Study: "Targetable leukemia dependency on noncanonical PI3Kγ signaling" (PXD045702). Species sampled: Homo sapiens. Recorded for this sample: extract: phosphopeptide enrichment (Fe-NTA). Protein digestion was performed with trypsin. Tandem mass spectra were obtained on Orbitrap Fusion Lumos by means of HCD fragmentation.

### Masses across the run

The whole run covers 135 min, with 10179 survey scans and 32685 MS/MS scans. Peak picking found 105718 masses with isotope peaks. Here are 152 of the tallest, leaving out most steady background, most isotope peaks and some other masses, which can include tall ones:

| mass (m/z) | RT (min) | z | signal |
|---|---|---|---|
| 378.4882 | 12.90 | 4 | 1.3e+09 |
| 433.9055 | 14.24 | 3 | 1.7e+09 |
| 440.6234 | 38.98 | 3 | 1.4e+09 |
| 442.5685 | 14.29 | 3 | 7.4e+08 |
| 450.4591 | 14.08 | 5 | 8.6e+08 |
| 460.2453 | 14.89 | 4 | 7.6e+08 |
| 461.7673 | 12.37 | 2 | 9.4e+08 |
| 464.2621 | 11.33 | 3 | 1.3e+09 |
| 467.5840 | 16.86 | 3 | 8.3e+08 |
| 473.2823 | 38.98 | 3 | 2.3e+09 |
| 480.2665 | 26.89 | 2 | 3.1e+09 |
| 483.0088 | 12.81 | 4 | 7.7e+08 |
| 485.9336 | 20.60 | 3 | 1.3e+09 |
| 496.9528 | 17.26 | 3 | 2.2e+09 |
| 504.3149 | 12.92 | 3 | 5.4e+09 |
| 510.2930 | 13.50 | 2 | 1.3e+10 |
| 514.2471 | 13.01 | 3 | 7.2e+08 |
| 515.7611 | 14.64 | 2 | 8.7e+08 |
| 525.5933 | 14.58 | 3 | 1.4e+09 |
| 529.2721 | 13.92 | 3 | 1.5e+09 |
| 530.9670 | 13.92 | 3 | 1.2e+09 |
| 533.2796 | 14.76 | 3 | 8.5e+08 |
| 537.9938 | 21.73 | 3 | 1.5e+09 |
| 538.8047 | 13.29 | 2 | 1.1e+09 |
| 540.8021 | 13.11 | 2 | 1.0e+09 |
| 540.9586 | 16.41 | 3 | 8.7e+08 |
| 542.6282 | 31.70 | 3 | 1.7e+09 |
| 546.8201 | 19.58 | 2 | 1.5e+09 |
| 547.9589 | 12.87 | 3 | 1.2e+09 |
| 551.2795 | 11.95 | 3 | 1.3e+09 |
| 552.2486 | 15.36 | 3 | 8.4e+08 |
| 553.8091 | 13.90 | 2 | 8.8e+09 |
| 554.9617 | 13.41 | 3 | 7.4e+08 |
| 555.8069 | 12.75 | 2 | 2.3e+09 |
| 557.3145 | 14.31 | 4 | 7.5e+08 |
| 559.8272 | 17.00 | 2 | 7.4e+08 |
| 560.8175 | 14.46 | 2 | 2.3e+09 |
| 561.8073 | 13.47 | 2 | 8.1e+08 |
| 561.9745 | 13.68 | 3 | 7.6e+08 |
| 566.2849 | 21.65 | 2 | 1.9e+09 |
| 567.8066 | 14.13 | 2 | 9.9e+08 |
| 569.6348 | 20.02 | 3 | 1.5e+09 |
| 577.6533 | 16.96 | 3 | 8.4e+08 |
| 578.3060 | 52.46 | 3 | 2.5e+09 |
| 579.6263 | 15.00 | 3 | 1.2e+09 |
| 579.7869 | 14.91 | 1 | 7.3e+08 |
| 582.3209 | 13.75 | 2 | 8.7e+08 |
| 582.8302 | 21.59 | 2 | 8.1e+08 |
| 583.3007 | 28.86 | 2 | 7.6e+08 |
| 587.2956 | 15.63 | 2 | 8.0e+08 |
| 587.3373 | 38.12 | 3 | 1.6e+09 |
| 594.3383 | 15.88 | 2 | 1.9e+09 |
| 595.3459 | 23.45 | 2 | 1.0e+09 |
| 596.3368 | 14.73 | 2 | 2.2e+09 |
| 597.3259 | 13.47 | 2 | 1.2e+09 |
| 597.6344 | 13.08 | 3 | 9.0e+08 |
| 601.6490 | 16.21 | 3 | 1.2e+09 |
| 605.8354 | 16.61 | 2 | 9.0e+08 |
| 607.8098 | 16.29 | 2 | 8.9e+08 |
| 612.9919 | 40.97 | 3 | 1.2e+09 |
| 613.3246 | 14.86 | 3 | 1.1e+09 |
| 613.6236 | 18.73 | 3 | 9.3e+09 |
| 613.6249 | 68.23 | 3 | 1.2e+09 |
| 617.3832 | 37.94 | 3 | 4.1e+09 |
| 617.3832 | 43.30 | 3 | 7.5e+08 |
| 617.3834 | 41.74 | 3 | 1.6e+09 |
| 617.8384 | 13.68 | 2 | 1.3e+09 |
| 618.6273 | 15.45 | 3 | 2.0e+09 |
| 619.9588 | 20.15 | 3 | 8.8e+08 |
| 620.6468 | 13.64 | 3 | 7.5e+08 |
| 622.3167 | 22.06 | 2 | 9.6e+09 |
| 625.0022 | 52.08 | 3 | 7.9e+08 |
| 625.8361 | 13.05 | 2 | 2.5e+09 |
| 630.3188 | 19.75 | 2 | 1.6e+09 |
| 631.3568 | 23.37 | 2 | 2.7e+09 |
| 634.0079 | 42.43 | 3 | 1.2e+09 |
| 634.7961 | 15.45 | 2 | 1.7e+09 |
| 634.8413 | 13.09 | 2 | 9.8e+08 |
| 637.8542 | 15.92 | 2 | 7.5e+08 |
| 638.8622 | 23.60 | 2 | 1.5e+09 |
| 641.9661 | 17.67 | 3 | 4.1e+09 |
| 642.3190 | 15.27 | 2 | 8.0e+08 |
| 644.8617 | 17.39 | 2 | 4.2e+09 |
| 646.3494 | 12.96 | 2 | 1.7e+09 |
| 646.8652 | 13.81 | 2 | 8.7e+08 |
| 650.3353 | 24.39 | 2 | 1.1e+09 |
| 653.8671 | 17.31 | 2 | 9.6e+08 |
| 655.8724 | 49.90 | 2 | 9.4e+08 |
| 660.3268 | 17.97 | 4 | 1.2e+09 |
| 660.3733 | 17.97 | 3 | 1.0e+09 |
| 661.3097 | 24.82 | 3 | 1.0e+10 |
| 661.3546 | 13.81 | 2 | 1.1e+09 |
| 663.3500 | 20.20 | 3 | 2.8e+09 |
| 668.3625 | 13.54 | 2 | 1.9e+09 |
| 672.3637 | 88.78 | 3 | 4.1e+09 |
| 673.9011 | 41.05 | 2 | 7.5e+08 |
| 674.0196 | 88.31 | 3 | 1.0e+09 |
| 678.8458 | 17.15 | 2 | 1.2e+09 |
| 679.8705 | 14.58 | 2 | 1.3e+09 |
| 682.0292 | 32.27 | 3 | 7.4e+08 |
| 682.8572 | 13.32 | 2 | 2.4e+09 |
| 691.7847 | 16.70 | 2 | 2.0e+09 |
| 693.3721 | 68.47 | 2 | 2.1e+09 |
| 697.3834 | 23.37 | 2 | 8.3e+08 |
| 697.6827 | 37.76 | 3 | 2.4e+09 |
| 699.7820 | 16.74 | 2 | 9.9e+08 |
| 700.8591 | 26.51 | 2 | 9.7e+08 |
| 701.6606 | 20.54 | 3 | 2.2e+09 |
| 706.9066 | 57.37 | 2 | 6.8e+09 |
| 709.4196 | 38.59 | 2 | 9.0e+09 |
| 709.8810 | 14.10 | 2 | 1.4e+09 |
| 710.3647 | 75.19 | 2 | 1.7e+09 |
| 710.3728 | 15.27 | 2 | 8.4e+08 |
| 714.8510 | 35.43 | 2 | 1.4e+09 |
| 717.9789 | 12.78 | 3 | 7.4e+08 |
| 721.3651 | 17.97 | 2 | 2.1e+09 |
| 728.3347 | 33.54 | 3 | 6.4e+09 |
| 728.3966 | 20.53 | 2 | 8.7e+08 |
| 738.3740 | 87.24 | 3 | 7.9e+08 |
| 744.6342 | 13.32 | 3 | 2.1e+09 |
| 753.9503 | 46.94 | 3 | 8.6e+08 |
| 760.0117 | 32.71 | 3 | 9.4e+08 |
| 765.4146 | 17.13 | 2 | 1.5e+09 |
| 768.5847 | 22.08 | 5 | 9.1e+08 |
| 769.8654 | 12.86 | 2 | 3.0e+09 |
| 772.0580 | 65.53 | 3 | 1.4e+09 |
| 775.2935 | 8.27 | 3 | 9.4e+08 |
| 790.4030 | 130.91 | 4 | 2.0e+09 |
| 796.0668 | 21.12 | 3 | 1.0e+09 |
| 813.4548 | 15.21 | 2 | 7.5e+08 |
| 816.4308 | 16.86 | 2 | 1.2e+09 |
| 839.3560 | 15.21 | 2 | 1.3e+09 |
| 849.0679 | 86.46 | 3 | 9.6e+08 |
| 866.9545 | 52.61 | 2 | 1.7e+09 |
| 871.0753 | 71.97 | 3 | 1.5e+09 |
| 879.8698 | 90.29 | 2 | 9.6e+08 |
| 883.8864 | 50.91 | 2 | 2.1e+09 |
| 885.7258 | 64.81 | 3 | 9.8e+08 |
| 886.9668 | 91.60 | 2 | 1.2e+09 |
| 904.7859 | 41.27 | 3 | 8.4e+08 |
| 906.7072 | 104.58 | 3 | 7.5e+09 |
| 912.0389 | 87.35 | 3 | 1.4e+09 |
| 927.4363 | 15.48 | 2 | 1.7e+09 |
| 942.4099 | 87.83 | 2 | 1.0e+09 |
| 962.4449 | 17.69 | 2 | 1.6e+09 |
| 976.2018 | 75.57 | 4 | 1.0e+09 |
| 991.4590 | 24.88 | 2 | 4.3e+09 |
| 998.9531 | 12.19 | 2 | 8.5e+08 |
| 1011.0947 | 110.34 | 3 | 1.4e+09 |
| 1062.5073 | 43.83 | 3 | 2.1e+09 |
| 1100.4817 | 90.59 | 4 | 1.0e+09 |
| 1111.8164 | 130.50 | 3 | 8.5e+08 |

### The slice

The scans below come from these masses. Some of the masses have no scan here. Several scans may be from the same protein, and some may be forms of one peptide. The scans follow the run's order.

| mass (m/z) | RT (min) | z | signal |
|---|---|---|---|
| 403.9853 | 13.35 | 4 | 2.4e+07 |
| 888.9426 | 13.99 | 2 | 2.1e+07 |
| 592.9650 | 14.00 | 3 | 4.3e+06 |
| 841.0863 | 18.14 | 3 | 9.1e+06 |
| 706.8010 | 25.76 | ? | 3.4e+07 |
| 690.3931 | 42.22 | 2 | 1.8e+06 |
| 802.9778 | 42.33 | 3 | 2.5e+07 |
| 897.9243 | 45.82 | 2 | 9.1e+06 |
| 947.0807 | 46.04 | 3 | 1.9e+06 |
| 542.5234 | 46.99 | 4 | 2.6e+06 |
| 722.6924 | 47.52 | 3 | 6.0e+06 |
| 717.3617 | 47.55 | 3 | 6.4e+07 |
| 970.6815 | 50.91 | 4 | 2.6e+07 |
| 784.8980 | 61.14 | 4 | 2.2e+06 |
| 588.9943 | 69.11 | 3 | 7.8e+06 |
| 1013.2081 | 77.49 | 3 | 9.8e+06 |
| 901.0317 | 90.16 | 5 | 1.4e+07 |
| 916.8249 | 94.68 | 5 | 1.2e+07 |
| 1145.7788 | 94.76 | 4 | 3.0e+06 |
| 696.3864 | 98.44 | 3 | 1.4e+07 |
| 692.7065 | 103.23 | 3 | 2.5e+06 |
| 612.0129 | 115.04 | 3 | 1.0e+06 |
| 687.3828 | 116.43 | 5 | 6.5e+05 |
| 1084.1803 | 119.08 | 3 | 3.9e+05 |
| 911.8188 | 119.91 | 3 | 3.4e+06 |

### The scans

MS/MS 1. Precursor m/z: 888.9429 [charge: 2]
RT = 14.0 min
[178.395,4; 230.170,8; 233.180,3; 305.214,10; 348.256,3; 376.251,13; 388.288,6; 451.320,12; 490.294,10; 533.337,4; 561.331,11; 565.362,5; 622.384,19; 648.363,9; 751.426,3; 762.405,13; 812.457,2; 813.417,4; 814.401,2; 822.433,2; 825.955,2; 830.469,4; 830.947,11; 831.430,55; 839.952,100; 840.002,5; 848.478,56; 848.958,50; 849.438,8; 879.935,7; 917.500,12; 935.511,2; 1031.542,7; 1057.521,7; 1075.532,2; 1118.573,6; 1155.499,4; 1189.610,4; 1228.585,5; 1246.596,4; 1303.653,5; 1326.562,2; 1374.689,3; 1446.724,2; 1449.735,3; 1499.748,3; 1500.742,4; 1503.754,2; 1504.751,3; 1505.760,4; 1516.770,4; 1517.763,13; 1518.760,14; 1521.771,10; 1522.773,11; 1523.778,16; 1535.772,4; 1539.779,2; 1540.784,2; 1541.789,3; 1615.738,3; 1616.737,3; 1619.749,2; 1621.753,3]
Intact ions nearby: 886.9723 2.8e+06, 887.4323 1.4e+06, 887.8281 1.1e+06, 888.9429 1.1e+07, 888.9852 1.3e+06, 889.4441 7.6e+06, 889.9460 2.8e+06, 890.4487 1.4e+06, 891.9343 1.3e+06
Putative peptide: [TMTpro]-ANASNS[Phospho]PEGNK[TMTpro]
Confidence in the match: high, 99%
Protein: Zinc finger protein 800 (ZNF800, Q2TB10)
Fragment annotation: 305.214: intact tag, 348.256: a1, 376.251: b1, 451.320: y1, 490.294: b2, 533.337: a3, 561.331: b3, 565.362: y2, 622.384: y3, 648.363: b4, 751.426: y4, 762.405: b5, 830.469: y5-H2O, 831.430: b6-H3PO4, 839.952: precursor-H3PO4^2, 848.478: y5, 879.935: precursor-H2O^2, 917.500: y6-H3PO4, 1031.542: y7-H3PO4, 1057.521: b8-H3PO4, 1118.573: y8-H3PO4, 1155.499: b8, 1189.610: y9-H3PO4, 1228.585: b10-H3PO4, 1303.653: y10-H3PO4, 1326.562: b10

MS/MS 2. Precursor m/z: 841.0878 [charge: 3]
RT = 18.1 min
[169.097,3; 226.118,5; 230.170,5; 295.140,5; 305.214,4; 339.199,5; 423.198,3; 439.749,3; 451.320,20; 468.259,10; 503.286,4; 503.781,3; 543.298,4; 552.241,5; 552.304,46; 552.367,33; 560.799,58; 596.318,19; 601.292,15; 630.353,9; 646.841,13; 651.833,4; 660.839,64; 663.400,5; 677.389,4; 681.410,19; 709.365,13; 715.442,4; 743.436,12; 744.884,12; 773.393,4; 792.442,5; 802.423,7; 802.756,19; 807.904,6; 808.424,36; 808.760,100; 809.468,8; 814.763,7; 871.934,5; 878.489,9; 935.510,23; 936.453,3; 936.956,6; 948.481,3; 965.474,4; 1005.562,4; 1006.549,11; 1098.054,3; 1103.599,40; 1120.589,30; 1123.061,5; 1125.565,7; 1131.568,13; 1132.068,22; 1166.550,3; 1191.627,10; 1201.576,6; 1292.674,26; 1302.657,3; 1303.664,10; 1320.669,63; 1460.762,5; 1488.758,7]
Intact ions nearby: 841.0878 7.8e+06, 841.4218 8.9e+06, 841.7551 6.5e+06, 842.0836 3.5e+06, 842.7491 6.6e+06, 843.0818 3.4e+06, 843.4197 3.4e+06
Putative peptide: [TMTpro]-RSELSQDAEPAGS[Phospho]QETK[TMTpro]
Confidence in the match: high, 99%
Protein: U3 small nucleolar RNA-associated protein 14 homolog A (UTP14A, Q9BVJ6)
Fragment annotation: 169.097: internal-PA, 226.118: internal-PAG, 305.214: intact tag, 339.199: b3^2, 439.749: y5-H3PO4^2, 451.320: y1, 468.259: y6-H3PO4^2, 503.286: b6^2, 503.781: y7-H3PO4^2, 552.304: y8-H3PO4^2, 552.367: y2, 560.799: b7^2, 596.318: b8^2, 601.292: y8^2, 651.833: b9-H2O^2, 660.839: b9^2, 663.400: y3-H2O, 677.389: b3, 681.410: y3, 709.365: b10^2, 744.884: b11^2, 773.393: b12^2, 792.442: y4-NH3, 807.904: b13-H3PO4^2, 808.424: precursor-H3PO4^3, 808.760: precursor-H3PO4^3+i, 809.468: y4, 871.934: b14-H3PO4^2, 878.489: y5-H3PO4, 935.510: y6-H3PO4, 936.453: b15-H3PO4^2, 936.956: b15-H3PO4^2+i, 1005.562: b6, 1006.549: y7-H3PO4, 1103.599: y8-H3PO4, 1120.589: b7, 1191.627: b8, 1201.576: y8, 1292.674: a9, 1302.657: b9-H2O, 1320.669: b9, 1460.762: a11, 1488.758: b11

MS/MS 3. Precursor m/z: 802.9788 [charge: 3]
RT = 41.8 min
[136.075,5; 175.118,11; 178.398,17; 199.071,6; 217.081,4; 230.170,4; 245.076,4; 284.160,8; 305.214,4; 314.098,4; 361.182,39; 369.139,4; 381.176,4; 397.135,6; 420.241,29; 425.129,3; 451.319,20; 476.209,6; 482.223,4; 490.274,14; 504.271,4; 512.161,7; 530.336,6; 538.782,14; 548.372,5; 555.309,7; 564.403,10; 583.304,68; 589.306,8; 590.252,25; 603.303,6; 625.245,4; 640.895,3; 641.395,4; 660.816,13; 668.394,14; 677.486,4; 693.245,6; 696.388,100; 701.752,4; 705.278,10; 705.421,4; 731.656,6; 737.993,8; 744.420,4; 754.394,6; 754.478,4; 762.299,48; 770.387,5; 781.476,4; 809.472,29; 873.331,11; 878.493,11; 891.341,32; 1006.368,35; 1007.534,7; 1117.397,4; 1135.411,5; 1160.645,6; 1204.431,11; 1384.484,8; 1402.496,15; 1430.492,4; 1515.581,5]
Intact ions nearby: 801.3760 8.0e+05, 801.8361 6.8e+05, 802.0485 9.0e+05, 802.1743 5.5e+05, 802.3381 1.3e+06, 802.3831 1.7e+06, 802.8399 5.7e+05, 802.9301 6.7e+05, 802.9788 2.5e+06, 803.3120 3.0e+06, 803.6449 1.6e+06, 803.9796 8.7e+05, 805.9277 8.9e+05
Putative peptide: [TMTpro]-DYLLS[Phospho]ES[Phospho]EDEGDNDGER
Confidence in the match: high, 99%
Protein: U3 small nucleolar RNA-associated protein 14 homolog A (UTP14A, Q9BVJ6)
Fragment annotation: 136.075: Imm-Y, 175.118: y1, 217.081: internal-ED-CO, 245.076: internal-ED, 305.214: intact tag, 361.182: y3, 420.241: b1, 476.209: y4, 555.309: a2, 583.304: b2, 590.252: y5, 668.394: a3, 696.388: b3, 705.278: y6, 762.299: y7, 781.476: a4, 809.472: b4, 873.331: y8-H2O, 878.493: b5-H3PO4, 891.341: y8, 1006.368: y9, 1007.534: b6-H3PO4, 1117.397: y10-H2O, 1135.411: y10, 1204.431: y11-H3PO4

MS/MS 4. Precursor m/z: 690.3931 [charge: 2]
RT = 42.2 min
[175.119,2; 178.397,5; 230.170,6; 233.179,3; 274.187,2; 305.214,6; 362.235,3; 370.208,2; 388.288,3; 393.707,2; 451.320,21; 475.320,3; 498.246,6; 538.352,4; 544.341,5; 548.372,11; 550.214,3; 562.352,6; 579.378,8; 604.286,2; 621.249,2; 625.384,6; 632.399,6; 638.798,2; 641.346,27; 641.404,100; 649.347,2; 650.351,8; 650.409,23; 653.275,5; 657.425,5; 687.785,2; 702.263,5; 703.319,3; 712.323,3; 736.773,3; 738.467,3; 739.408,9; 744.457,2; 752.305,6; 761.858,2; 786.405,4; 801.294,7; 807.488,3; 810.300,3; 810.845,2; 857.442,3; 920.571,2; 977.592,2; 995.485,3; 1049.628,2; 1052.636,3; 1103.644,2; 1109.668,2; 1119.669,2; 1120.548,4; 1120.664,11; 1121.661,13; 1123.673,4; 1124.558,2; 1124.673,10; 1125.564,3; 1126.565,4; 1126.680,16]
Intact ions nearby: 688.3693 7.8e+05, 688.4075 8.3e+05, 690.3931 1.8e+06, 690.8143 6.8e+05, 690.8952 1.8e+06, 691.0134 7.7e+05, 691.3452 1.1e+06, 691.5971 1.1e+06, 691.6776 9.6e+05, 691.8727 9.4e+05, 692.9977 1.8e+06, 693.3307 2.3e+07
Putative peptide: [TMTpro]-GIS[Phospho]ISSK[TMTpro]
Confidence in the match: low, 55%
Protein: Spartin (SPART, Q8N0X7) (or a close relative), if the peptide is right
Fragment annotation: 305.214: intact tag, 362.235: b1, 451.320: y1, 475.320: b2, 538.352: y2, 544.341: b3-H3PO4, 625.384: y3, 641.404: precursor-H3PO4^2, 657.425: b4-H3PO4, 738.467: y4, 744.457: b5-H3PO4, 807.488: y5-H3PO4, 920.571: y6-H3PO4

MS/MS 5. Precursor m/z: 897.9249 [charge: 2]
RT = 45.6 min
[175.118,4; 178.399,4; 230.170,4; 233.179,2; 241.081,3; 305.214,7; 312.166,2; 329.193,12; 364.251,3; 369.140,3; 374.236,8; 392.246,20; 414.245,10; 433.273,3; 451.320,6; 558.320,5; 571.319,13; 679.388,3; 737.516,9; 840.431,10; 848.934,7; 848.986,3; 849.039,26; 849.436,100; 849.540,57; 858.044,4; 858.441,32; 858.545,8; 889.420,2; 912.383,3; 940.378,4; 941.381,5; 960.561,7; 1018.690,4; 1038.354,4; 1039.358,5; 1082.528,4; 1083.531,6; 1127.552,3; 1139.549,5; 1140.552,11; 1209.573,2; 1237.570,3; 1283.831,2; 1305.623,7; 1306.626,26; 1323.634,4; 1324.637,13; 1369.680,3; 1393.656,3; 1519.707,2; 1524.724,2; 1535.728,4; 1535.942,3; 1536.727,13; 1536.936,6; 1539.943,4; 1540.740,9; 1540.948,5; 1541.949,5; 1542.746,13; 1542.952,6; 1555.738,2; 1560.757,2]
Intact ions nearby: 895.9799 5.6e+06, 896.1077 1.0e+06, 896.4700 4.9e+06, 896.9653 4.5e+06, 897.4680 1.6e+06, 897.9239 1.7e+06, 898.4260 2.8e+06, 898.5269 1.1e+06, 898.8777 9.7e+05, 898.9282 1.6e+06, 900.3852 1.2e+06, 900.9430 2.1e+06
Putative peptide: [TMTpro]-SPS[Phospho]GPPAMDLEGPR
Confidence in the match: low, 50%
Next best: [TMTpro]-S[Phospho]PSGPPAMDLEGPR (low, 40%)
Positional isomers that this scan does not fully resolve.
Protein: Amyloid-beta A4 precursor protein-binding family A member 3 (APBA3, O96018)
Fragment annotation (top candidate): 175.118: y1, 305.214: intact tag, 312.166: y3-NH3, 329.193: y3, 364.251: a1, 392.246: b1, 558.320: b3-H3PO4, 571.319: y5, 848.934: precursor-H3PO4^2, 1082.528: y10, 1139.549: y11, 1305.623: y13-H3PO4

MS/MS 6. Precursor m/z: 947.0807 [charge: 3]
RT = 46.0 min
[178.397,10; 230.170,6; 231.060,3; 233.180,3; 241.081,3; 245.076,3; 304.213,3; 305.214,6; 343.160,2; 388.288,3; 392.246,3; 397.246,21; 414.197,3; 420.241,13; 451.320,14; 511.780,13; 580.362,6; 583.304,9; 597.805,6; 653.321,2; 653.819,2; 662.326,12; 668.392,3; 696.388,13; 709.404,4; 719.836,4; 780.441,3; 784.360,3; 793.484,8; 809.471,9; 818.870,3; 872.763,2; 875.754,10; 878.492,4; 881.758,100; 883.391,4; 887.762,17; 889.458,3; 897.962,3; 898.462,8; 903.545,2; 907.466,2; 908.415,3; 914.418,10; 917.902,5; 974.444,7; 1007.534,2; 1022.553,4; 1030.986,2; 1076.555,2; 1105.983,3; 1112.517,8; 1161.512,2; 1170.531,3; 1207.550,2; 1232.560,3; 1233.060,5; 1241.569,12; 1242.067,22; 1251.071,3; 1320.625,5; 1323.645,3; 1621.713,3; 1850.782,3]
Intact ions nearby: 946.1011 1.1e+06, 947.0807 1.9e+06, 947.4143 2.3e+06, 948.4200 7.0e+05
Against scan 3, this peptide measures about 432.31 Da heavier. Shared peaks include scan 3's b1, b2, b3 and b4. Shifted by that mass: that scan's y3 to 793.484 (y4 here), y5 to 1022.553 (y6 here), y8 to 1323.645 (y9 here).
Putative peptide: [TMTpro]-DYLLS[Phospho]ES[Phospho]EDEGDNDGERK[TMTpro]
Confidence in the match: high, 99%
Protein: U3 small nucleolar RNA-associated protein 14 homolog A (UTP14A, Q9BVJ6)
Fragment annotation: 304.213: y2^2, 305.214: intact tag, 392.246: a1, 397.246: y4^2, 420.241: b1, 451.320: y1, 511.780: y6^2, 583.304: b2, 597.805: y8^2, 653.321: y9-H2O^2, 653.819: y9-NH3^2, 662.326: y9^2, 668.392: a3, 696.388: b3, 719.836: y10^2, 784.360: y11^2, 793.484: y4, 809.471: b4, 818.870: y12-H3PO4^2, 878.492: b5-H3PO4, 883.391: y13-H3PO4^2, 914.418: precursor-H3PO4^3, 1007.534: b6-H3PO4, 1022.553: y6, 1161.512: y17-H3PO4^2, 1323.645: y9

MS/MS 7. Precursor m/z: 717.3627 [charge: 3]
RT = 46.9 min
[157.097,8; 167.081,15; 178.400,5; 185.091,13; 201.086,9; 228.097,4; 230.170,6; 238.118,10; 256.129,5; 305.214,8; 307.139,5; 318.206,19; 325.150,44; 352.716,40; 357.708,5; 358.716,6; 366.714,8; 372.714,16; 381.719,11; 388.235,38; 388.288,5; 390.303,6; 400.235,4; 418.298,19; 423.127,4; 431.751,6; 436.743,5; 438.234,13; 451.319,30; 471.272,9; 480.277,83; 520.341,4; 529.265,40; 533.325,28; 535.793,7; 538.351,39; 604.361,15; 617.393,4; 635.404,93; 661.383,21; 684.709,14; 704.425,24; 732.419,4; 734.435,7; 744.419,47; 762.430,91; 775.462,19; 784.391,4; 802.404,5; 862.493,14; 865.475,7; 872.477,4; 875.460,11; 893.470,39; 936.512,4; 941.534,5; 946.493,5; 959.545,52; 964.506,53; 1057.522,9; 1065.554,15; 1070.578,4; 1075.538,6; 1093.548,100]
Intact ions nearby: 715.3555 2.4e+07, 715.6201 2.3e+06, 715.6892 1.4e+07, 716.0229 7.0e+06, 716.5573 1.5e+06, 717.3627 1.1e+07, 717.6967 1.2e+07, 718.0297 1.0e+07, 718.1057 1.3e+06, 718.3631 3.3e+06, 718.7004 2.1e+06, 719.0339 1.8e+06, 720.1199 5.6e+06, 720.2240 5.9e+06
Putative peptide: [TMTpro]-IDAGTMAEPSAS[Phospho]PSK[TMTpro]
Confidence in the match: high, 99%
Protein: Uncharacterized protein C9orf40 (C9orf40, Q8IXQ3)
Fragment annotation: 157.097: internal-PS-CO, 167.081: internal-PS-H2O, 185.091: internal-PS, 201.086: internal-AE, 238.118: internal-PSA-H2O, 256.129: internal-PSA, 305.214: intact tag, 318.206: y3^2, 352.716: y4-H3PO4^2, 388.235: y5-H3PO4^2, 390.303: a1, 418.298: b1, 423.127: internal-PSAS[Phospho], 431.751: y6-H3PO4^2, 451.319: y1, 480.277: y7-H3PO4^2, 520.341: y2-H2O, 529.265: y7^2, 533.325: b2, 538.351: y2, 604.361: b3, 617.393: y3-H2O, 635.404: y3, 661.383: b4, 704.425: y4-H3PO4, 734.435: a5, 744.419: b5-H2O, 762.430: b5, 775.462: y5-H3PO4, 784.391: y4-H2O, 802.404: y4, 862.493: y6-H3PO4, 865.475: a6, 875.460: b6-H2O, 893.470: b6, 936.512: a7, 946.493: b7-H2O, 959.545: y7-H3PO4, 964.506: b7, 1057.522: y7, 1065.554: a8, 1075.538: b8-H2O, 1093.548: b8

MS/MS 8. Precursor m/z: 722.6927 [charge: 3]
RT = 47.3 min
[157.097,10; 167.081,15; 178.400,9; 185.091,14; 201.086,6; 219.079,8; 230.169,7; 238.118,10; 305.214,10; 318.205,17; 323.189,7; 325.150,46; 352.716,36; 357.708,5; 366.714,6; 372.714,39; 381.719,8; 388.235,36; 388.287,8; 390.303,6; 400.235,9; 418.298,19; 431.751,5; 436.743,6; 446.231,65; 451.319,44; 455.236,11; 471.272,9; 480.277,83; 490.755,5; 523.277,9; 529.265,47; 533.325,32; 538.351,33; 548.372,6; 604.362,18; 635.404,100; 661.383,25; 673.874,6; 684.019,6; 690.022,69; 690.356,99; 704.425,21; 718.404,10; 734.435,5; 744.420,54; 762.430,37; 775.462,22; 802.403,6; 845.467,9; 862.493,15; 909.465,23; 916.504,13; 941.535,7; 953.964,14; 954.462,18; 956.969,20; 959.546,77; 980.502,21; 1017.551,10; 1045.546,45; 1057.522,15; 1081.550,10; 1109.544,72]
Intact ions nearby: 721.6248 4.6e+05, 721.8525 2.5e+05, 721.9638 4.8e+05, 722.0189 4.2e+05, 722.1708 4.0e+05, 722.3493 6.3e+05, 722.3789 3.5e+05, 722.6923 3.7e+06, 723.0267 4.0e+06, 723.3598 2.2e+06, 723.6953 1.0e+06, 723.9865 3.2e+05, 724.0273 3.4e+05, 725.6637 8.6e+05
Compared with scan 7, the neutral mass is about 15.99 Da heavier. Recurring here: scan 7's b5, y1, y2, y3, y3^2, y4, y7 and y7^2. Shifted by that mass: that scan's b6 to 909.465, b7 to 980.502, b8 to 1109.544.
Putative peptide: [TMTpro]-IDAGTM[Oxidation]AEPSAS[Phospho]PSK[TMTpro]
Confidence in the match: high, 99%
Protein: Uncharacterized protein C9orf40 (C9orf40, Q8IXQ3)
Fragment annotation: 157.097: internal-PS-CO, 167.081: internal-PS-H2O, 185.091: internal-PS, 201.086: internal-AE, 219.079: internal-M[Oxidation]A, 305.214: intact tag, 318.205: y3^2, 352.716: y4-H3PO4^2, 388.235: y5-H3PO4^2, 390.303: a1, 418.298: b1, 431.751: y6-H3PO4^2, 451.319: y1, 480.277: y7-H3PO4^2, 529.265: y7^2, 533.325: b2, 538.351: y2, 604.362: b3, 635.404: y3, 661.383: b4, 704.425: y4-H3PO4, 734.435: a5, 744.420: b5-H2O, 762.430: b5, 775.462: y5-H3PO4, 802.403: y4, 845.467: b6-CH4SO, 862.493: y6-H3PO4, 909.465: b6, 916.504: b7-CH4SO, 959.546: y7-H3PO4, 980.502: b7, 1045.546: b8-CH4SO, 1057.522: y7, 1081.550: a8, 1109.544: b8

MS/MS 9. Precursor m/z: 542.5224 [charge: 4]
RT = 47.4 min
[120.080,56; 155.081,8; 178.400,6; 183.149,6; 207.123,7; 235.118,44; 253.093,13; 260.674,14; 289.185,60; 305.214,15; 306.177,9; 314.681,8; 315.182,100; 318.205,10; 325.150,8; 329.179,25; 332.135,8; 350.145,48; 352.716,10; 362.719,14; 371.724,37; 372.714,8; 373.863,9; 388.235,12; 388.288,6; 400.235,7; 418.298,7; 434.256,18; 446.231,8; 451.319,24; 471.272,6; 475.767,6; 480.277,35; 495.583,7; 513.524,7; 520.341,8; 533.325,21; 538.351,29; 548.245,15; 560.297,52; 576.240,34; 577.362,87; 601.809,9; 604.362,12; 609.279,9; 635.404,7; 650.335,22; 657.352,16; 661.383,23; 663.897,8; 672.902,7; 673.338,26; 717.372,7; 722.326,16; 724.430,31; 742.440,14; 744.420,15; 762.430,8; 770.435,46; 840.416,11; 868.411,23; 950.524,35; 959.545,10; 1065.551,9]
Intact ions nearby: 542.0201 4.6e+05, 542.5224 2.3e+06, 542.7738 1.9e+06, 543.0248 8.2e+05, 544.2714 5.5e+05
Putative peptide: [TMTpro]-IDAGTM[Oxidation]AEPSAS[Phospho]PSK[TMTpro] as its M+1 isotope
Confidence in the match: fairly high, 95%
Protein: Uncharacterized protein C9orf40 (C9orf40, Q8IXQ3)
Fragment annotation: 260.674: y2-H2O^2, 305.214: intact tag, 318.205: y3^2, 352.716: y4-H3PO4^2, 388.235: y5-H3PO4^2, 418.298: b1, 451.319: y1, 480.277: y7-H3PO4^2, 520.341: y2-H2O, 533.325: b2, 538.351: y2, 604.362: b3, 635.404: y3, 661.383: b4, 744.420: b5-H2O, 762.430: b5, 959.545: y7-H3PO4

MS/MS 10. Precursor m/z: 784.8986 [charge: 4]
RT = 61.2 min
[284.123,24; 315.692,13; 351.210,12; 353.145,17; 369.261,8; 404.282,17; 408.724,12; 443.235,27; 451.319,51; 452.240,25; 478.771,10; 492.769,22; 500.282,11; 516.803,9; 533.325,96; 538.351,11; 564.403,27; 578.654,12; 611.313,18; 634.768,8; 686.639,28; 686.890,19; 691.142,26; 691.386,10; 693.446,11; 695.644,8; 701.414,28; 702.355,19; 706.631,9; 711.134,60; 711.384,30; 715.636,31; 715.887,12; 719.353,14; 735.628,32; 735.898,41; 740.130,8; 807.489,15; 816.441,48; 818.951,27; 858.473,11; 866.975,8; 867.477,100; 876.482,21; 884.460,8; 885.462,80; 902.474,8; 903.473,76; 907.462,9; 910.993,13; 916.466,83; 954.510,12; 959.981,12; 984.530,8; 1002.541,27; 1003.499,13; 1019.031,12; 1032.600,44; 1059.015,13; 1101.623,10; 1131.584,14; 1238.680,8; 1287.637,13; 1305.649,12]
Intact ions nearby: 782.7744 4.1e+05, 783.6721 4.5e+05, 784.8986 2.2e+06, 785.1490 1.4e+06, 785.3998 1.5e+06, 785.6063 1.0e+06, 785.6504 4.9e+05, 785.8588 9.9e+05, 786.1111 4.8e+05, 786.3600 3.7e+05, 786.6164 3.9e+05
Putative peptide: [TMTpro]-VEPADSVESSPPSITHS[Phospho]PQNELK[TMTpro]
Confidence in the match: fairly high, 95%
Protein: Zinc finger protein 800 (ZNF800, Q2TB10)
Fragment annotation: 284.123: internal-PAD, 404.282: b1, 451.319: y1, 516.803: y6^2, 533.325: b2, 564.403: y2, 611.313: y13^3, 693.446: y3, 701.414: b4, 719.353: y9^2, 807.489: y4, 816.441: b5, 818.951: y12-H3PO4^2, 867.477: y13-H3PO4^2, 885.462: b6-H2O, 903.473: b6, 907.462: y13-H2O^2, 910.993: y14-H3PO4^2, 916.466: y13^2, 954.510: y15-H3PO4^2, 959.981: y14^2, 984.530: b7-H2O, 1002.541: b7, 1003.499: y15^2, 1019.031: y16-H3PO4^2, 1032.600: y6, 1059.015: y16-H2O^2, 1101.623: y7-H3PO4, 1131.584: b8, 1238.680: y8-H3PO4, 1287.637: b10-H2O, 1305.649: b10

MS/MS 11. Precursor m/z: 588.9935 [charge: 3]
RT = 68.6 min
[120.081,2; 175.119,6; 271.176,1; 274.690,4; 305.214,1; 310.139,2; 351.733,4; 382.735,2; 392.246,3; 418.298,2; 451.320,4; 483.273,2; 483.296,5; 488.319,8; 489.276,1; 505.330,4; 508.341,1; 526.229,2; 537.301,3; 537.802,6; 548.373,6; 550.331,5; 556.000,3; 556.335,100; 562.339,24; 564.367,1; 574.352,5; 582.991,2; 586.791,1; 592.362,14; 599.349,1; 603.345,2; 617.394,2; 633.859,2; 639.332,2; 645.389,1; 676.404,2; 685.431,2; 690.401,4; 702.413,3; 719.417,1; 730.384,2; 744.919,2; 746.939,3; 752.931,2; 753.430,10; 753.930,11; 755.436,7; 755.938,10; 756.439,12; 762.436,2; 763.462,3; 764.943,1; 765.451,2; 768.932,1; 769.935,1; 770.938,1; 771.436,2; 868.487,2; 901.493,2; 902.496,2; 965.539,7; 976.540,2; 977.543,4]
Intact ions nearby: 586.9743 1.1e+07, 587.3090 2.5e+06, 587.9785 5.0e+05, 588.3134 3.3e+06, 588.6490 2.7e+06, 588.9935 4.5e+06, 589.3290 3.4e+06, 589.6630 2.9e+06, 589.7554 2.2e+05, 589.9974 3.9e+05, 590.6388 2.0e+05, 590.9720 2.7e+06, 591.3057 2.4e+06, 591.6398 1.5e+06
Putative peptide: [TMTpro]-LQRPPS[Phospho]VDSIIR
Confidence in the match: high, 99%
Protein: Centrosome and spindle pole-associated protein 1 (CSPP1, Q1MSJ5)
Fragment annotation: 175.119: y1, 271.176: y2-NH3, 305.214: intact tag, 351.733: b3^2, 418.298: b1, 483.273: y9-H3PO4^2, 483.296: b6-H3PO4^2, 488.319: y4, 556.335: precursor-H3PO4^3, 582.991: precursor-H2O^3, 603.345: y5, 633.859: b9-H3PO4^2, 639.332: b8^2, 685.431: b3-NH3, 690.401: b10-H3PO4^2, 702.413: y6, 730.384: b10-H2O^2, 746.939: b11-H3PO4^2, 771.436: y7-H3PO4, 868.487: y8-H3PO4, 965.539: y9-H3PO4

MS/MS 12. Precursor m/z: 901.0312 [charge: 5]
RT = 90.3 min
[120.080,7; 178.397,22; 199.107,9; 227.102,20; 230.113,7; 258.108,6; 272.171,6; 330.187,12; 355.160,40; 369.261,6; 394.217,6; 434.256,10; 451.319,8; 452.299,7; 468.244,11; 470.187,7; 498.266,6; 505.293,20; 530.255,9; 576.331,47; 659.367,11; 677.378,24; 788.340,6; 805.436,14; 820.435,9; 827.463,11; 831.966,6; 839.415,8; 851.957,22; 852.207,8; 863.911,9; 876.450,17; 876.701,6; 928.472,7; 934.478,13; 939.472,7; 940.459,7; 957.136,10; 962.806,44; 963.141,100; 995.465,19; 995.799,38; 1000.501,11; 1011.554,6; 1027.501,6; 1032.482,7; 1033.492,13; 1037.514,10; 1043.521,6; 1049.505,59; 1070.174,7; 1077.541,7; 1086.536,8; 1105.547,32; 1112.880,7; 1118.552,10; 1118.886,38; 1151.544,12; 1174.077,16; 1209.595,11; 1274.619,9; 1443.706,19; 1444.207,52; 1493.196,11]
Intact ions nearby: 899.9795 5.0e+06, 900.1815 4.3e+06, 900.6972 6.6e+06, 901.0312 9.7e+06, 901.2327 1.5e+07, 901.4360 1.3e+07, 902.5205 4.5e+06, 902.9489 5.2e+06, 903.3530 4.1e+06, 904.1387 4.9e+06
Putative peptide: [TMTpro]-EAATQEDPEQLPELEAHGVS[Phospho]ESEGEERPVAEEEILLR as its M+1 isotope
Confidence in the match: medium, 75%
Next best: [TMTpro]-EAATQEDPEQLPELEAHGVSES[Phospho]EGEERPVAEEEILLR as its M+1 isotope (very low, 10%)
Positional isomers that this scan does not fully resolve.
Protein: U3 small nucleolar RNA-associated protein 14 homolog A (UTP14A, Q9BVJ6)
Fragment annotation (top candidate): 355.160: internal-PEQ, 434.256: b1, 468.244: internal-PEQL, 470.187: internal-QEDP, 505.293: b2, 576.331: b3, 659.367: b4-H2O, 677.378: b4, 805.436: b5, 820.435: y14^2, 876.450: y15-NH3^2, 928.472: y16^2, 934.478: b6, 995.465: y26^3, 995.799: y26^3+i, 1027.501: y18-H3PO4^2, 1032.482: b7-NH3, 1033.492: b7-NH3+i, 1049.505: b7, 1105.547: y20-H3PO4^2, 1174.077: y21-H3PO4^2, 1209.595: b20-H3PO4^2, 1443.706: y26-H3PO4^2, 1444.207: y26-H3PO4^2+i

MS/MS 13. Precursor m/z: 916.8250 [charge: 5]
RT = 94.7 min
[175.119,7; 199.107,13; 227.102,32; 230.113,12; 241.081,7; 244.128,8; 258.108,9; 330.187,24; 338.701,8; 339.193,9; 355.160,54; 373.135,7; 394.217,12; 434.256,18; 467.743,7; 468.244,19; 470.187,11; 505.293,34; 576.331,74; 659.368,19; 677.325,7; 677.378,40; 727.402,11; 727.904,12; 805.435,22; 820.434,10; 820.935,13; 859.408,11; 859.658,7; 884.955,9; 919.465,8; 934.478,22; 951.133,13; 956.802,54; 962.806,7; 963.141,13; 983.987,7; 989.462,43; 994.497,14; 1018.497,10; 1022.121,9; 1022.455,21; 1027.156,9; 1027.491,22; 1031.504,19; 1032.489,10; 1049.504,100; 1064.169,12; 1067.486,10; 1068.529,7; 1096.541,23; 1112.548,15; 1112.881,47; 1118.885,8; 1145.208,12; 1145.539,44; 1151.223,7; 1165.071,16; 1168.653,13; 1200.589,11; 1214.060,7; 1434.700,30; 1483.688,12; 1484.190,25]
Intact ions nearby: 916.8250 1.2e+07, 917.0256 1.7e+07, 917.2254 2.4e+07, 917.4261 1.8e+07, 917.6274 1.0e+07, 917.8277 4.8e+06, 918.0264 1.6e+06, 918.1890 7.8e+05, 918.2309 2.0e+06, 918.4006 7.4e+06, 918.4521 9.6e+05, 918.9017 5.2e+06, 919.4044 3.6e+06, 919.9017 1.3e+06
Putative peptide: [TMTpro]-EAATQEDPEQLPELEAHGVS[Phospho]ES[Phospho]EGEERPVAEEEILLR
Confidence in the match: high, 99%
Protein: U3 small nucleolar RNA-associated protein 14 homolog A (UTP14A, Q9BVJ6)
Fragment annotation: 175.119: y1, 199.107: internal-PE-CO, 227.102: internal-PE, 230.113: internal-TQ, 244.128: internal-AAT, 258.108: internal-QE, 355.160: internal-PEQ, 373.135: internal-QED, 434.256: b1, 468.244: internal-PEQL, 470.187: internal-QEDP, 505.293: b2, 576.331: b3, 659.368: b4-H2O, 677.325: internal-PELEAH, 677.378: b4, 727.402: y12^2, 727.904: y12^2+i, 805.435: b5, 820.434: y14^2, 820.935: y14^2+i, 884.955: y15^2, 919.465: y16-H3PO4^2, 934.478: b6, 983.987: y17-H3PO4^2, 1022.121: y26^3, 1022.455: y26^3+i, 1049.504: b7, 1067.486: y18-H3PO4^2, 1168.653: y10, 1214.060: y21-H3PO4^2, 1483.688: y26-H3PO4^2, 1484.190: y26-H3PO4^2+i

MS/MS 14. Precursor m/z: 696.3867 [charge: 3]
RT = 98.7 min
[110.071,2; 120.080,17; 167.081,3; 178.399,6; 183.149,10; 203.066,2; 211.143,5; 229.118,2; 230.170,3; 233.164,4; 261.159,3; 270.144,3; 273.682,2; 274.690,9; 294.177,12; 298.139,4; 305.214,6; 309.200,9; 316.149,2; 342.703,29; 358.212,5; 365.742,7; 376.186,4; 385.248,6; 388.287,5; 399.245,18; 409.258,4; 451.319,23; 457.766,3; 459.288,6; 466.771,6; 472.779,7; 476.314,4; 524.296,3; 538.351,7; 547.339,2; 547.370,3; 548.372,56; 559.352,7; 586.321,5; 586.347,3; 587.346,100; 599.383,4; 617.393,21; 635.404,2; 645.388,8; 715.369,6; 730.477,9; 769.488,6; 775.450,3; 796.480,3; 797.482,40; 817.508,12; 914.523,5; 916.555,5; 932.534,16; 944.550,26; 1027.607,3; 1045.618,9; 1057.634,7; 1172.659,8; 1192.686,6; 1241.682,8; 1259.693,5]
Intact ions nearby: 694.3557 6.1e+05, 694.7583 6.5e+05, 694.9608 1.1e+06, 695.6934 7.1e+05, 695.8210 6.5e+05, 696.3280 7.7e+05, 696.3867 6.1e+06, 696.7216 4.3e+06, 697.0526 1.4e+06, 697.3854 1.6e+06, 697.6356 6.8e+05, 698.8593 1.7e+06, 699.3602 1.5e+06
Putative peptide: [TMTpro]-PGQPLFLDSIS[Phospho]PK[TMTpro]
Confidence in the match: high, 99%
Protein: Zinc finger protein 800 (ZNF800, Q2TB10)
Fragment annotation: 120.080: Imm-F, 183.149: internal-PL-CO, 203.066: internal-DS, 211.143: internal-PL, 229.118: internal-LD, 233.164: internal-LF-CO, 261.159: internal-LF, 274.690: y2^2, 298.139: internal-LDS-H2O, 305.214: intact tag, 309.200: y3-H3PO4^2, 316.149: internal-LDS, 358.212: internal-PLF, 365.742: y4-H3PO4^2, 376.186: internal-FLD, 409.258: y5-H3PO4^2, 451.319: y1, 459.288: b2, 466.771: y6-H3PO4^2, 548.372: y2, 559.352: a3, 586.321: internal-PLFLD, 587.346: b3, 617.393: y3-H3PO4, 715.369: y3, 730.477: y4-H3PO4, 769.488: a5, 797.482: b5, 817.508: y5-H3PO4, 916.555: a6, 932.534: y6-H3PO4, 944.550: b6, 1045.618: y7-H3PO4, 1057.634: b7, 1172.659: b8, 1192.686: y8-H3PO4, 1241.682: b9-H2O, 1259.693: b9

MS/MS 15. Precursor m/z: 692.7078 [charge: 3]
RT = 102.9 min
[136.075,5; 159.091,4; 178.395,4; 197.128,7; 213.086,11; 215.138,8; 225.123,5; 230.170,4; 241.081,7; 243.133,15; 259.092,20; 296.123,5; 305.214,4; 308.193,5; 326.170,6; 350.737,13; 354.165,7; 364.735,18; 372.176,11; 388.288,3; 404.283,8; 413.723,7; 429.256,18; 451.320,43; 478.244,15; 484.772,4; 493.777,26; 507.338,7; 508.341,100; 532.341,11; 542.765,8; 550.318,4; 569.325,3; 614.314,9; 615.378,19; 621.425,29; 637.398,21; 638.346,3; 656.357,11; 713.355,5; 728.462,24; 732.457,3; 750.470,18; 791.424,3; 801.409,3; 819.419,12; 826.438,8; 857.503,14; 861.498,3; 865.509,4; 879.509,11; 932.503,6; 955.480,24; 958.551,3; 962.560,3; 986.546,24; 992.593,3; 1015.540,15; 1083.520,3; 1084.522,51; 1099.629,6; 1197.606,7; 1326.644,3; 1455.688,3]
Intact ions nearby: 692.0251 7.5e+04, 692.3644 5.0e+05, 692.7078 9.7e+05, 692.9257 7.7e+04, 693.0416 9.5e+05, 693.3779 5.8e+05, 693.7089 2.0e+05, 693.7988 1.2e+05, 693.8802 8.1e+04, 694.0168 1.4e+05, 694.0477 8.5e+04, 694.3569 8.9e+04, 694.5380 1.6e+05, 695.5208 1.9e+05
Putative peptide: [TMTpro]-VQT[Phospho]LEELEELGK[TMTpro]
Confidence in the match: high, 99%
Protein: U3 small nucleolar RNA-associated protein 14 homolog A (UTP14A, Q9BVJ6) (or a close relative)
Fragment annotation: 215.138: internal-LE-CO, 225.123: internal-LE-H2O, 241.081: internal-EE-H2O, 243.133: internal-LE, 259.092: internal-EE, 305.214: intact tag, 354.165: internal-LEE-H2O, 372.176: internal-LEE, 404.283: b1, 451.320: y1, 508.341: y2, 532.341: b2, 615.378: b3-H3PO4, 621.425: y3, 713.355: b3, 728.462: b4-H3PO4, 732.457: y4-H2O, 750.470: y4, 826.438: b4, 857.503: b5-H3PO4, 861.498: y5-H2O, 879.509: y5, 955.480: b5, 986.546: b6-H3PO4, 992.593: y6, 1084.522: b6, 1099.629: b7-H3PO4, 1197.606: b7, 1326.644: b8, 1455.688: b9

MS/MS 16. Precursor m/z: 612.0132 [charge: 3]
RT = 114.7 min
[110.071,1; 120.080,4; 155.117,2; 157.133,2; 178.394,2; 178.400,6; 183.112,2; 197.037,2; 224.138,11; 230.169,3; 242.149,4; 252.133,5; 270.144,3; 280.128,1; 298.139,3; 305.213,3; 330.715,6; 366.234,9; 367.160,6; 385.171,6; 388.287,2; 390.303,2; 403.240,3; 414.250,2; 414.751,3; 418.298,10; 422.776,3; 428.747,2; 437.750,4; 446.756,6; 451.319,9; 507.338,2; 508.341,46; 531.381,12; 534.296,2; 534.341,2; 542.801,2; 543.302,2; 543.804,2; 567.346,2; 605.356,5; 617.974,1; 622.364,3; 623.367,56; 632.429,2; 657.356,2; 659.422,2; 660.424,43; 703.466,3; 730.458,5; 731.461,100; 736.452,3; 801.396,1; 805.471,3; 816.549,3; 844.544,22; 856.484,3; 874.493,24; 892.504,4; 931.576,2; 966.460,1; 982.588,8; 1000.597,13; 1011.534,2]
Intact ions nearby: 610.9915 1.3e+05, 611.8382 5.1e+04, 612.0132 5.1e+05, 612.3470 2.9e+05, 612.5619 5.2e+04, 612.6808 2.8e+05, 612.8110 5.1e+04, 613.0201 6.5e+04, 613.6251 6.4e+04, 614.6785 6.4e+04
Putative peptide: [TMTpro]-LLEAISS[Phospho]LDGK[TMTpro]
Confidence in the match: high, 98%
Protein: U3 small nucleolar RNA-associated protein 14 homolog A (UTP14A, Q9BVJ6)
Fragment annotation: 305.213: intact tag, 390.303: a1, 403.240: y5-H3PO4^2, 418.298: b1, 446.756: y6-H3PO4^2, 451.319: y1, 508.341: y2, 531.381: b2, 605.356: y3-H2O, 623.367: y3, 632.429: a3, 660.424: b3, 703.466: a4, 731.461: b4, 736.452: y4, 805.471: y5-H3PO4, 816.549: a5, 844.544: b5, 892.504: y6-H3PO4, 931.576: b6, 1000.597: b7-H3PO4

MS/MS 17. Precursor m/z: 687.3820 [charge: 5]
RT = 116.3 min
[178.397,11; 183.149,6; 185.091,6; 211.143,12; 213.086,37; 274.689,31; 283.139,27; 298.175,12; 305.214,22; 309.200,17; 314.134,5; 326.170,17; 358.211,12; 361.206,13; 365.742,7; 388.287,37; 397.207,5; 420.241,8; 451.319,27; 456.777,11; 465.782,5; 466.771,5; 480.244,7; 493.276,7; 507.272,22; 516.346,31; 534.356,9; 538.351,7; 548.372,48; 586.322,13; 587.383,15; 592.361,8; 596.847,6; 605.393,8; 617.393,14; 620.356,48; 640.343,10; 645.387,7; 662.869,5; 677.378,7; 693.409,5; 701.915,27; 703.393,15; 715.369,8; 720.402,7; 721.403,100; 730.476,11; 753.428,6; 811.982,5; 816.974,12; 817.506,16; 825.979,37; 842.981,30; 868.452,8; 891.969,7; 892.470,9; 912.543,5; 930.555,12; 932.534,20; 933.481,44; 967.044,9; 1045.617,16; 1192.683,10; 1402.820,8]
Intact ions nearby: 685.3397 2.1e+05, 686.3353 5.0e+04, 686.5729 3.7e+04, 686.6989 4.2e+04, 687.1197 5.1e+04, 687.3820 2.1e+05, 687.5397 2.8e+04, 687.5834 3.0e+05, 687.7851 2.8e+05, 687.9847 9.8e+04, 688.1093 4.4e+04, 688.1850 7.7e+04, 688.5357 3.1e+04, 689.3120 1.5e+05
Against scan 14, this peptide measures about 1345.74 Da heavier. The peaks in common include scan 14's y1, y2, y2^2 and y3.
Putative peptide: [TMTpro]-DSITPDIATK[TMTpro]PGQPLFLDSIS[Phospho]PK[TMTpro]
Confidence in the match: high, 99%
Protein: Zinc finger protein 800 (ZNF800, Q2TB10)
Fragment annotation: 183.149: internal-PL-CO, 185.091: internal-PD-CO, 211.143: internal-PL, 213.086: internal-PD, 274.689: y2^2, 283.139: internal-PGQ, 305.214: intact tag, 309.200: y3-H3PO4^2, 314.134: internal-TPD, 326.170: internal-PDI, 358.211: internal-PLF, 365.742: y4-H3PO4^2, 397.207: internal-PDIA, 420.241: b1, 451.319: y1, 466.771: y6-H3PO4^2, 493.276: internal-PGQPL, 507.272: b2, 516.346: internal-TK[TMTpro]-H2O, 534.356: internal-TK[TMTpro], 548.372: y2, 586.322: internal-PLFLD, 587.383: internal-K[TMTpro]PG, 592.361: a3, 596.847: y8-H3PO4^2, 605.393: internal-ATK[TMTpro], 617.393: y3-H3PO4, 620.356: b3, 640.343: internal-PGQPLF, 693.409: a4, 701.915: y10-H3PO4^2, 703.393: b4-H2O, 715.369: y3, 721.403: b4, 730.476: y4-H3PO4, 816.974: b10-H2O^2, 817.506: y5-H3PO4, 825.979: b10^2, 842.981: y13-H3PO4^2, 891.969: y13^2, 892.470: y13^2+i, 930.555: internal-PDIATK[TMTpro], 932.534: y6-H3PO4, 933.481: b6, 967.044: b13^2, 1045.617: y7-H3PO4, 1192.683: y8-H3PO4, 1402.820: y10-H3PO4

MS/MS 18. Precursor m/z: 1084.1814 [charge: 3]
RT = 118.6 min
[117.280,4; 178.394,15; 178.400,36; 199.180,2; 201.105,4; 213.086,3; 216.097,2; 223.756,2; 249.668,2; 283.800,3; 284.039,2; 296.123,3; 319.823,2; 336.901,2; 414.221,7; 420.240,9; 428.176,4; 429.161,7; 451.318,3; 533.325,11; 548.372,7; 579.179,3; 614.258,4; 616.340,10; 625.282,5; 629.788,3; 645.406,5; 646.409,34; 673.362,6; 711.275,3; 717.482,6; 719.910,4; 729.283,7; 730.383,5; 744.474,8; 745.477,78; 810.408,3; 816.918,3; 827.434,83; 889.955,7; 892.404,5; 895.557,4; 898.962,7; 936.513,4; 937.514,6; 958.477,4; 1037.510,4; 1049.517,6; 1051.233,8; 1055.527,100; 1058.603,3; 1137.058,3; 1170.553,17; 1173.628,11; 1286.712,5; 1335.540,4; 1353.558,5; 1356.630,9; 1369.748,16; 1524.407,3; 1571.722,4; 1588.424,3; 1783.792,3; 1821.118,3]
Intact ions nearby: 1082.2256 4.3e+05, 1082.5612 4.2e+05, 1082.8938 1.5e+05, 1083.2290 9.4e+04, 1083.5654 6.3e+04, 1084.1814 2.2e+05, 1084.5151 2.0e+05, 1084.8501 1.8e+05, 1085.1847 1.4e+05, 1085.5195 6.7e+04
Putative peptide: [TMTpro]-DILVPSEDLT[Phospho]PDSQWDPMPGGPGSLSR
Confidence in the match: high, 99%
Protein: Amyloid-beta A4 precursor protein-binding family A member 3 (APBA3, O96018)
Fragment annotation: 213.086: internal-PD, 216.097: internal-SQ, 414.221: y9^2, 420.240: b1, 428.176: internal-PDSQ, 429.161: internal-PSED, 533.325: b2, 614.258: internal-PDSQW, 616.340: y6, 646.409: b3, 673.362: y7, 717.482: a4, 729.283: internal-PDSQWD, 730.383: y8, 745.477: b4, 810.408: y9-NH3, 827.434: y9, 892.404: y17^2, 958.477: y10, 1037.510: y11-H2O, 1055.527: y11, 1058.603: b7, 1170.553: y12, 1173.628: b8, 1286.712: b9, 1356.630: y13, 1369.748: b10-H3PO4, 1571.722: y15, 1783.792: y17

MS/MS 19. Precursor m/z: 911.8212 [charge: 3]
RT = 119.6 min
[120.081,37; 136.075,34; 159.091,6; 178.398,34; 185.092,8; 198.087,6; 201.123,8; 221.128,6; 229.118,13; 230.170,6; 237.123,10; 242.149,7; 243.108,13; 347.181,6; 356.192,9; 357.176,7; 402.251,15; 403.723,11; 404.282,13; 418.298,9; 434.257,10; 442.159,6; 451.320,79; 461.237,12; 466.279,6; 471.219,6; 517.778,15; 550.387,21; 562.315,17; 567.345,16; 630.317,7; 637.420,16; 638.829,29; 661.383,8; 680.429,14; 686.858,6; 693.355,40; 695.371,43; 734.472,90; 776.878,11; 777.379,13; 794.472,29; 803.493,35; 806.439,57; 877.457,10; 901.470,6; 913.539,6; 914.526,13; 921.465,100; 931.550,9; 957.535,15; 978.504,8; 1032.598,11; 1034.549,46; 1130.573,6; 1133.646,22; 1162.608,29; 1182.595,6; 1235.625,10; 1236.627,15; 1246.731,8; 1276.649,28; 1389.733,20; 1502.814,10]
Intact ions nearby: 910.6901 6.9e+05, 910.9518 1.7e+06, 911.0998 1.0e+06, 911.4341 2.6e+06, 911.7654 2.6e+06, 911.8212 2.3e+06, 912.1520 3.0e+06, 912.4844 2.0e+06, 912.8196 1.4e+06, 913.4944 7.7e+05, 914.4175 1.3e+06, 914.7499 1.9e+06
Putative peptide: [TMTpro]-EQMIDLQNLLTTQS[Phospho]PSVK[TMTpro]
Confidence in the match: high, 99%
Protein: U3 small nucleolar RNA-associated protein 14 homolog A (UTP14A, Q9BVJ6)
Fragment annotation: 185.092: internal-PS, 201.123: internal-ID-CO, 229.118: internal-ID, 242.149: internal-LQ, 243.108: internal-QN, 356.192: internal-LQN, 357.176: internal-DLQ, 402.251: y5-H3PO4^2, 434.257: b1, 451.320: y1, 466.279: y6-H3PO4^2, 471.219: internal-DLQN, 550.387: y2, 562.315: b2, 637.420: y3, 693.355: b3, 734.472: y4, 803.493: y5-H3PO4, 806.439: b4, 901.470: y5, 921.465: b5, 931.550: y6-H3PO4, 1032.598: y7-H3PO4, 1034.549: b6, 1130.573: y7, 1133.646: y8-H3PO4, 1162.608: b7, 1246.731: y9-H3PO4, 1276.649: b8, 1389.733: b9, 1502.814: b10
Likely co-fragmented peptide: [TMTpro]-VYINYYDMNAANVGWNNSTFA (3+, m/z 911.10): 237.123: y2, 567.345: b2, 680.429: b3, 794.472: b4, 957.535: b5, 1235.625: b7

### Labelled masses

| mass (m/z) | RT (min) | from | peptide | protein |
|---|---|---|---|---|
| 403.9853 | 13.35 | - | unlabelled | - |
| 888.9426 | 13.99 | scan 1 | [TMTpro]-ANASNS[Phospho]PEGNK[TMTpro] | ZNF800 |
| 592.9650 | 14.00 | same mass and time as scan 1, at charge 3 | [TMTpro]-ANASNS[Phospho]PEGNK[TMTpro] | ZNF800 |
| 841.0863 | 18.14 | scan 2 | [TMTpro]-RSELSQDAEPAGS[Phospho]QETK[TMTpro] | UTP14A |
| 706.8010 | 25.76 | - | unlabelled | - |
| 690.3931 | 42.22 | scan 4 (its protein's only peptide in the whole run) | [TMTpro]-GIS[Phospho]ISSK[TMTpro] (uncertain) | SPART (or a close relative), if the peptide is right (rests on one peptide) |
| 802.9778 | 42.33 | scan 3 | [TMTpro]-DYLLS[Phospho]ES[Phospho]EDEGDNDGER | UTP14A |
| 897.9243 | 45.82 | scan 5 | [TMTpro]-SPS[Phospho]GPPAMDLEGPR (site uncertain) | APBA3 |
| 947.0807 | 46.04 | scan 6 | [TMTpro]-DYLLS[Phospho]ES[Phospho]EDEGDNDGERK[TMTpro] | UTP14A |
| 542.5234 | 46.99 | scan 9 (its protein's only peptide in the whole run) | [TMTpro]-IDAGTM[Oxidation]AEPSAS[Phospho]PSK[TMTpro] as its M+1 isotope | C9orf40 (rests on one peptide) |
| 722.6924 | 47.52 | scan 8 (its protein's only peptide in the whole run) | [TMTpro]-IDAGTM[Oxidation]AEPSAS[Phospho]PSK[TMTpro] | C9orf40 (rests on one peptide) |
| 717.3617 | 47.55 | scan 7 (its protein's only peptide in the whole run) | [TMTpro]-IDAGTMAEPSAS[Phospho]PSK[TMTpro] | C9orf40 (rests on one peptide) |
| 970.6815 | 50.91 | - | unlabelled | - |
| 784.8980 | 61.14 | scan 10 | [TMTpro]-VEPADSVESSPPSITHS[Phospho]PQNELK[TMTpro] | ZNF800 |
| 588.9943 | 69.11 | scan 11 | [TMTpro]-LQRPPS[Phospho]VDSIIR | CSPP1 |
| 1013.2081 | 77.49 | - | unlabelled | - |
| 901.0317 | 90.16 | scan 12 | [TMTpro]-EAATQEDPEQLPELEAHGVS[Phospho]ESEGEERPVAEEEILLR as its M+1 isotope (site uncertain) | UTP14A |
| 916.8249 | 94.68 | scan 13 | [TMTpro]-EAATQEDPEQLPELEAHGVS[Phospho]ES[Phospho]EGEERPVAEEEILLR | UTP14A |
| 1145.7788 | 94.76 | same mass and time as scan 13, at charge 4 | [TMTpro]-EAATQEDPEQLPELEAHGVS[Phospho]ES[Phospho]EGEERPVAEEEILLR | UTP14A |
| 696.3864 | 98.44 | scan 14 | [TMTpro]-PGQPLFLDSIS[Phospho]PK[TMTpro] | ZNF800 |
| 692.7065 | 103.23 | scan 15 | [TMTpro]-VQT[Phospho]LEELEELGK[TMTpro] | UTP14A (or a close relative) |
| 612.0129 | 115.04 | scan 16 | [TMTpro]-LLEAISS[Phospho]LDGK[TMTpro] | UTP14A |
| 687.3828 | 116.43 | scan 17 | [TMTpro]-DSITPDIATK[TMTpro]PGQPLFLDSIS[Phospho]PK[TMTpro] | ZNF800 |
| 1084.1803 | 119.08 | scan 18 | [TMTpro]-DILVPSEDLT[Phospho]PDSQWDPMPGGPGSLSR | APBA3 |
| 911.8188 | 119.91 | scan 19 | [TMTpro]-EQMIDLQNLLTTQS[Phospho]PSVK[TMTpro] | UTP14A |

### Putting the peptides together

- Scans 1, 10, 14 and 17: 4 peptides of Zinc finger protein 800 (ZNF800, Q2TB10). These scans cover residues 316-338, 410-432 and 642-652 of its 664 residues.
- Scans 2, 3, 6, 12, 13, 15, 16 and 19: 7 peptides of U3 small nucleolar RNA-associated protein 14 homolog A (UTP14A, Q9BVJ6). These scans cover residues 25-42, 46-56, 386-422, 433-449, 508-519 and 556-573 of its 771 residues. 1 of the peptides could also come from a close relative.
- Scans 5 and 18: 2 peptides of Amyloid-beta A4 precursor protein-binding family A member 3 (APBA3, O96018). These scans cover residues 9-49 of its 575 residues.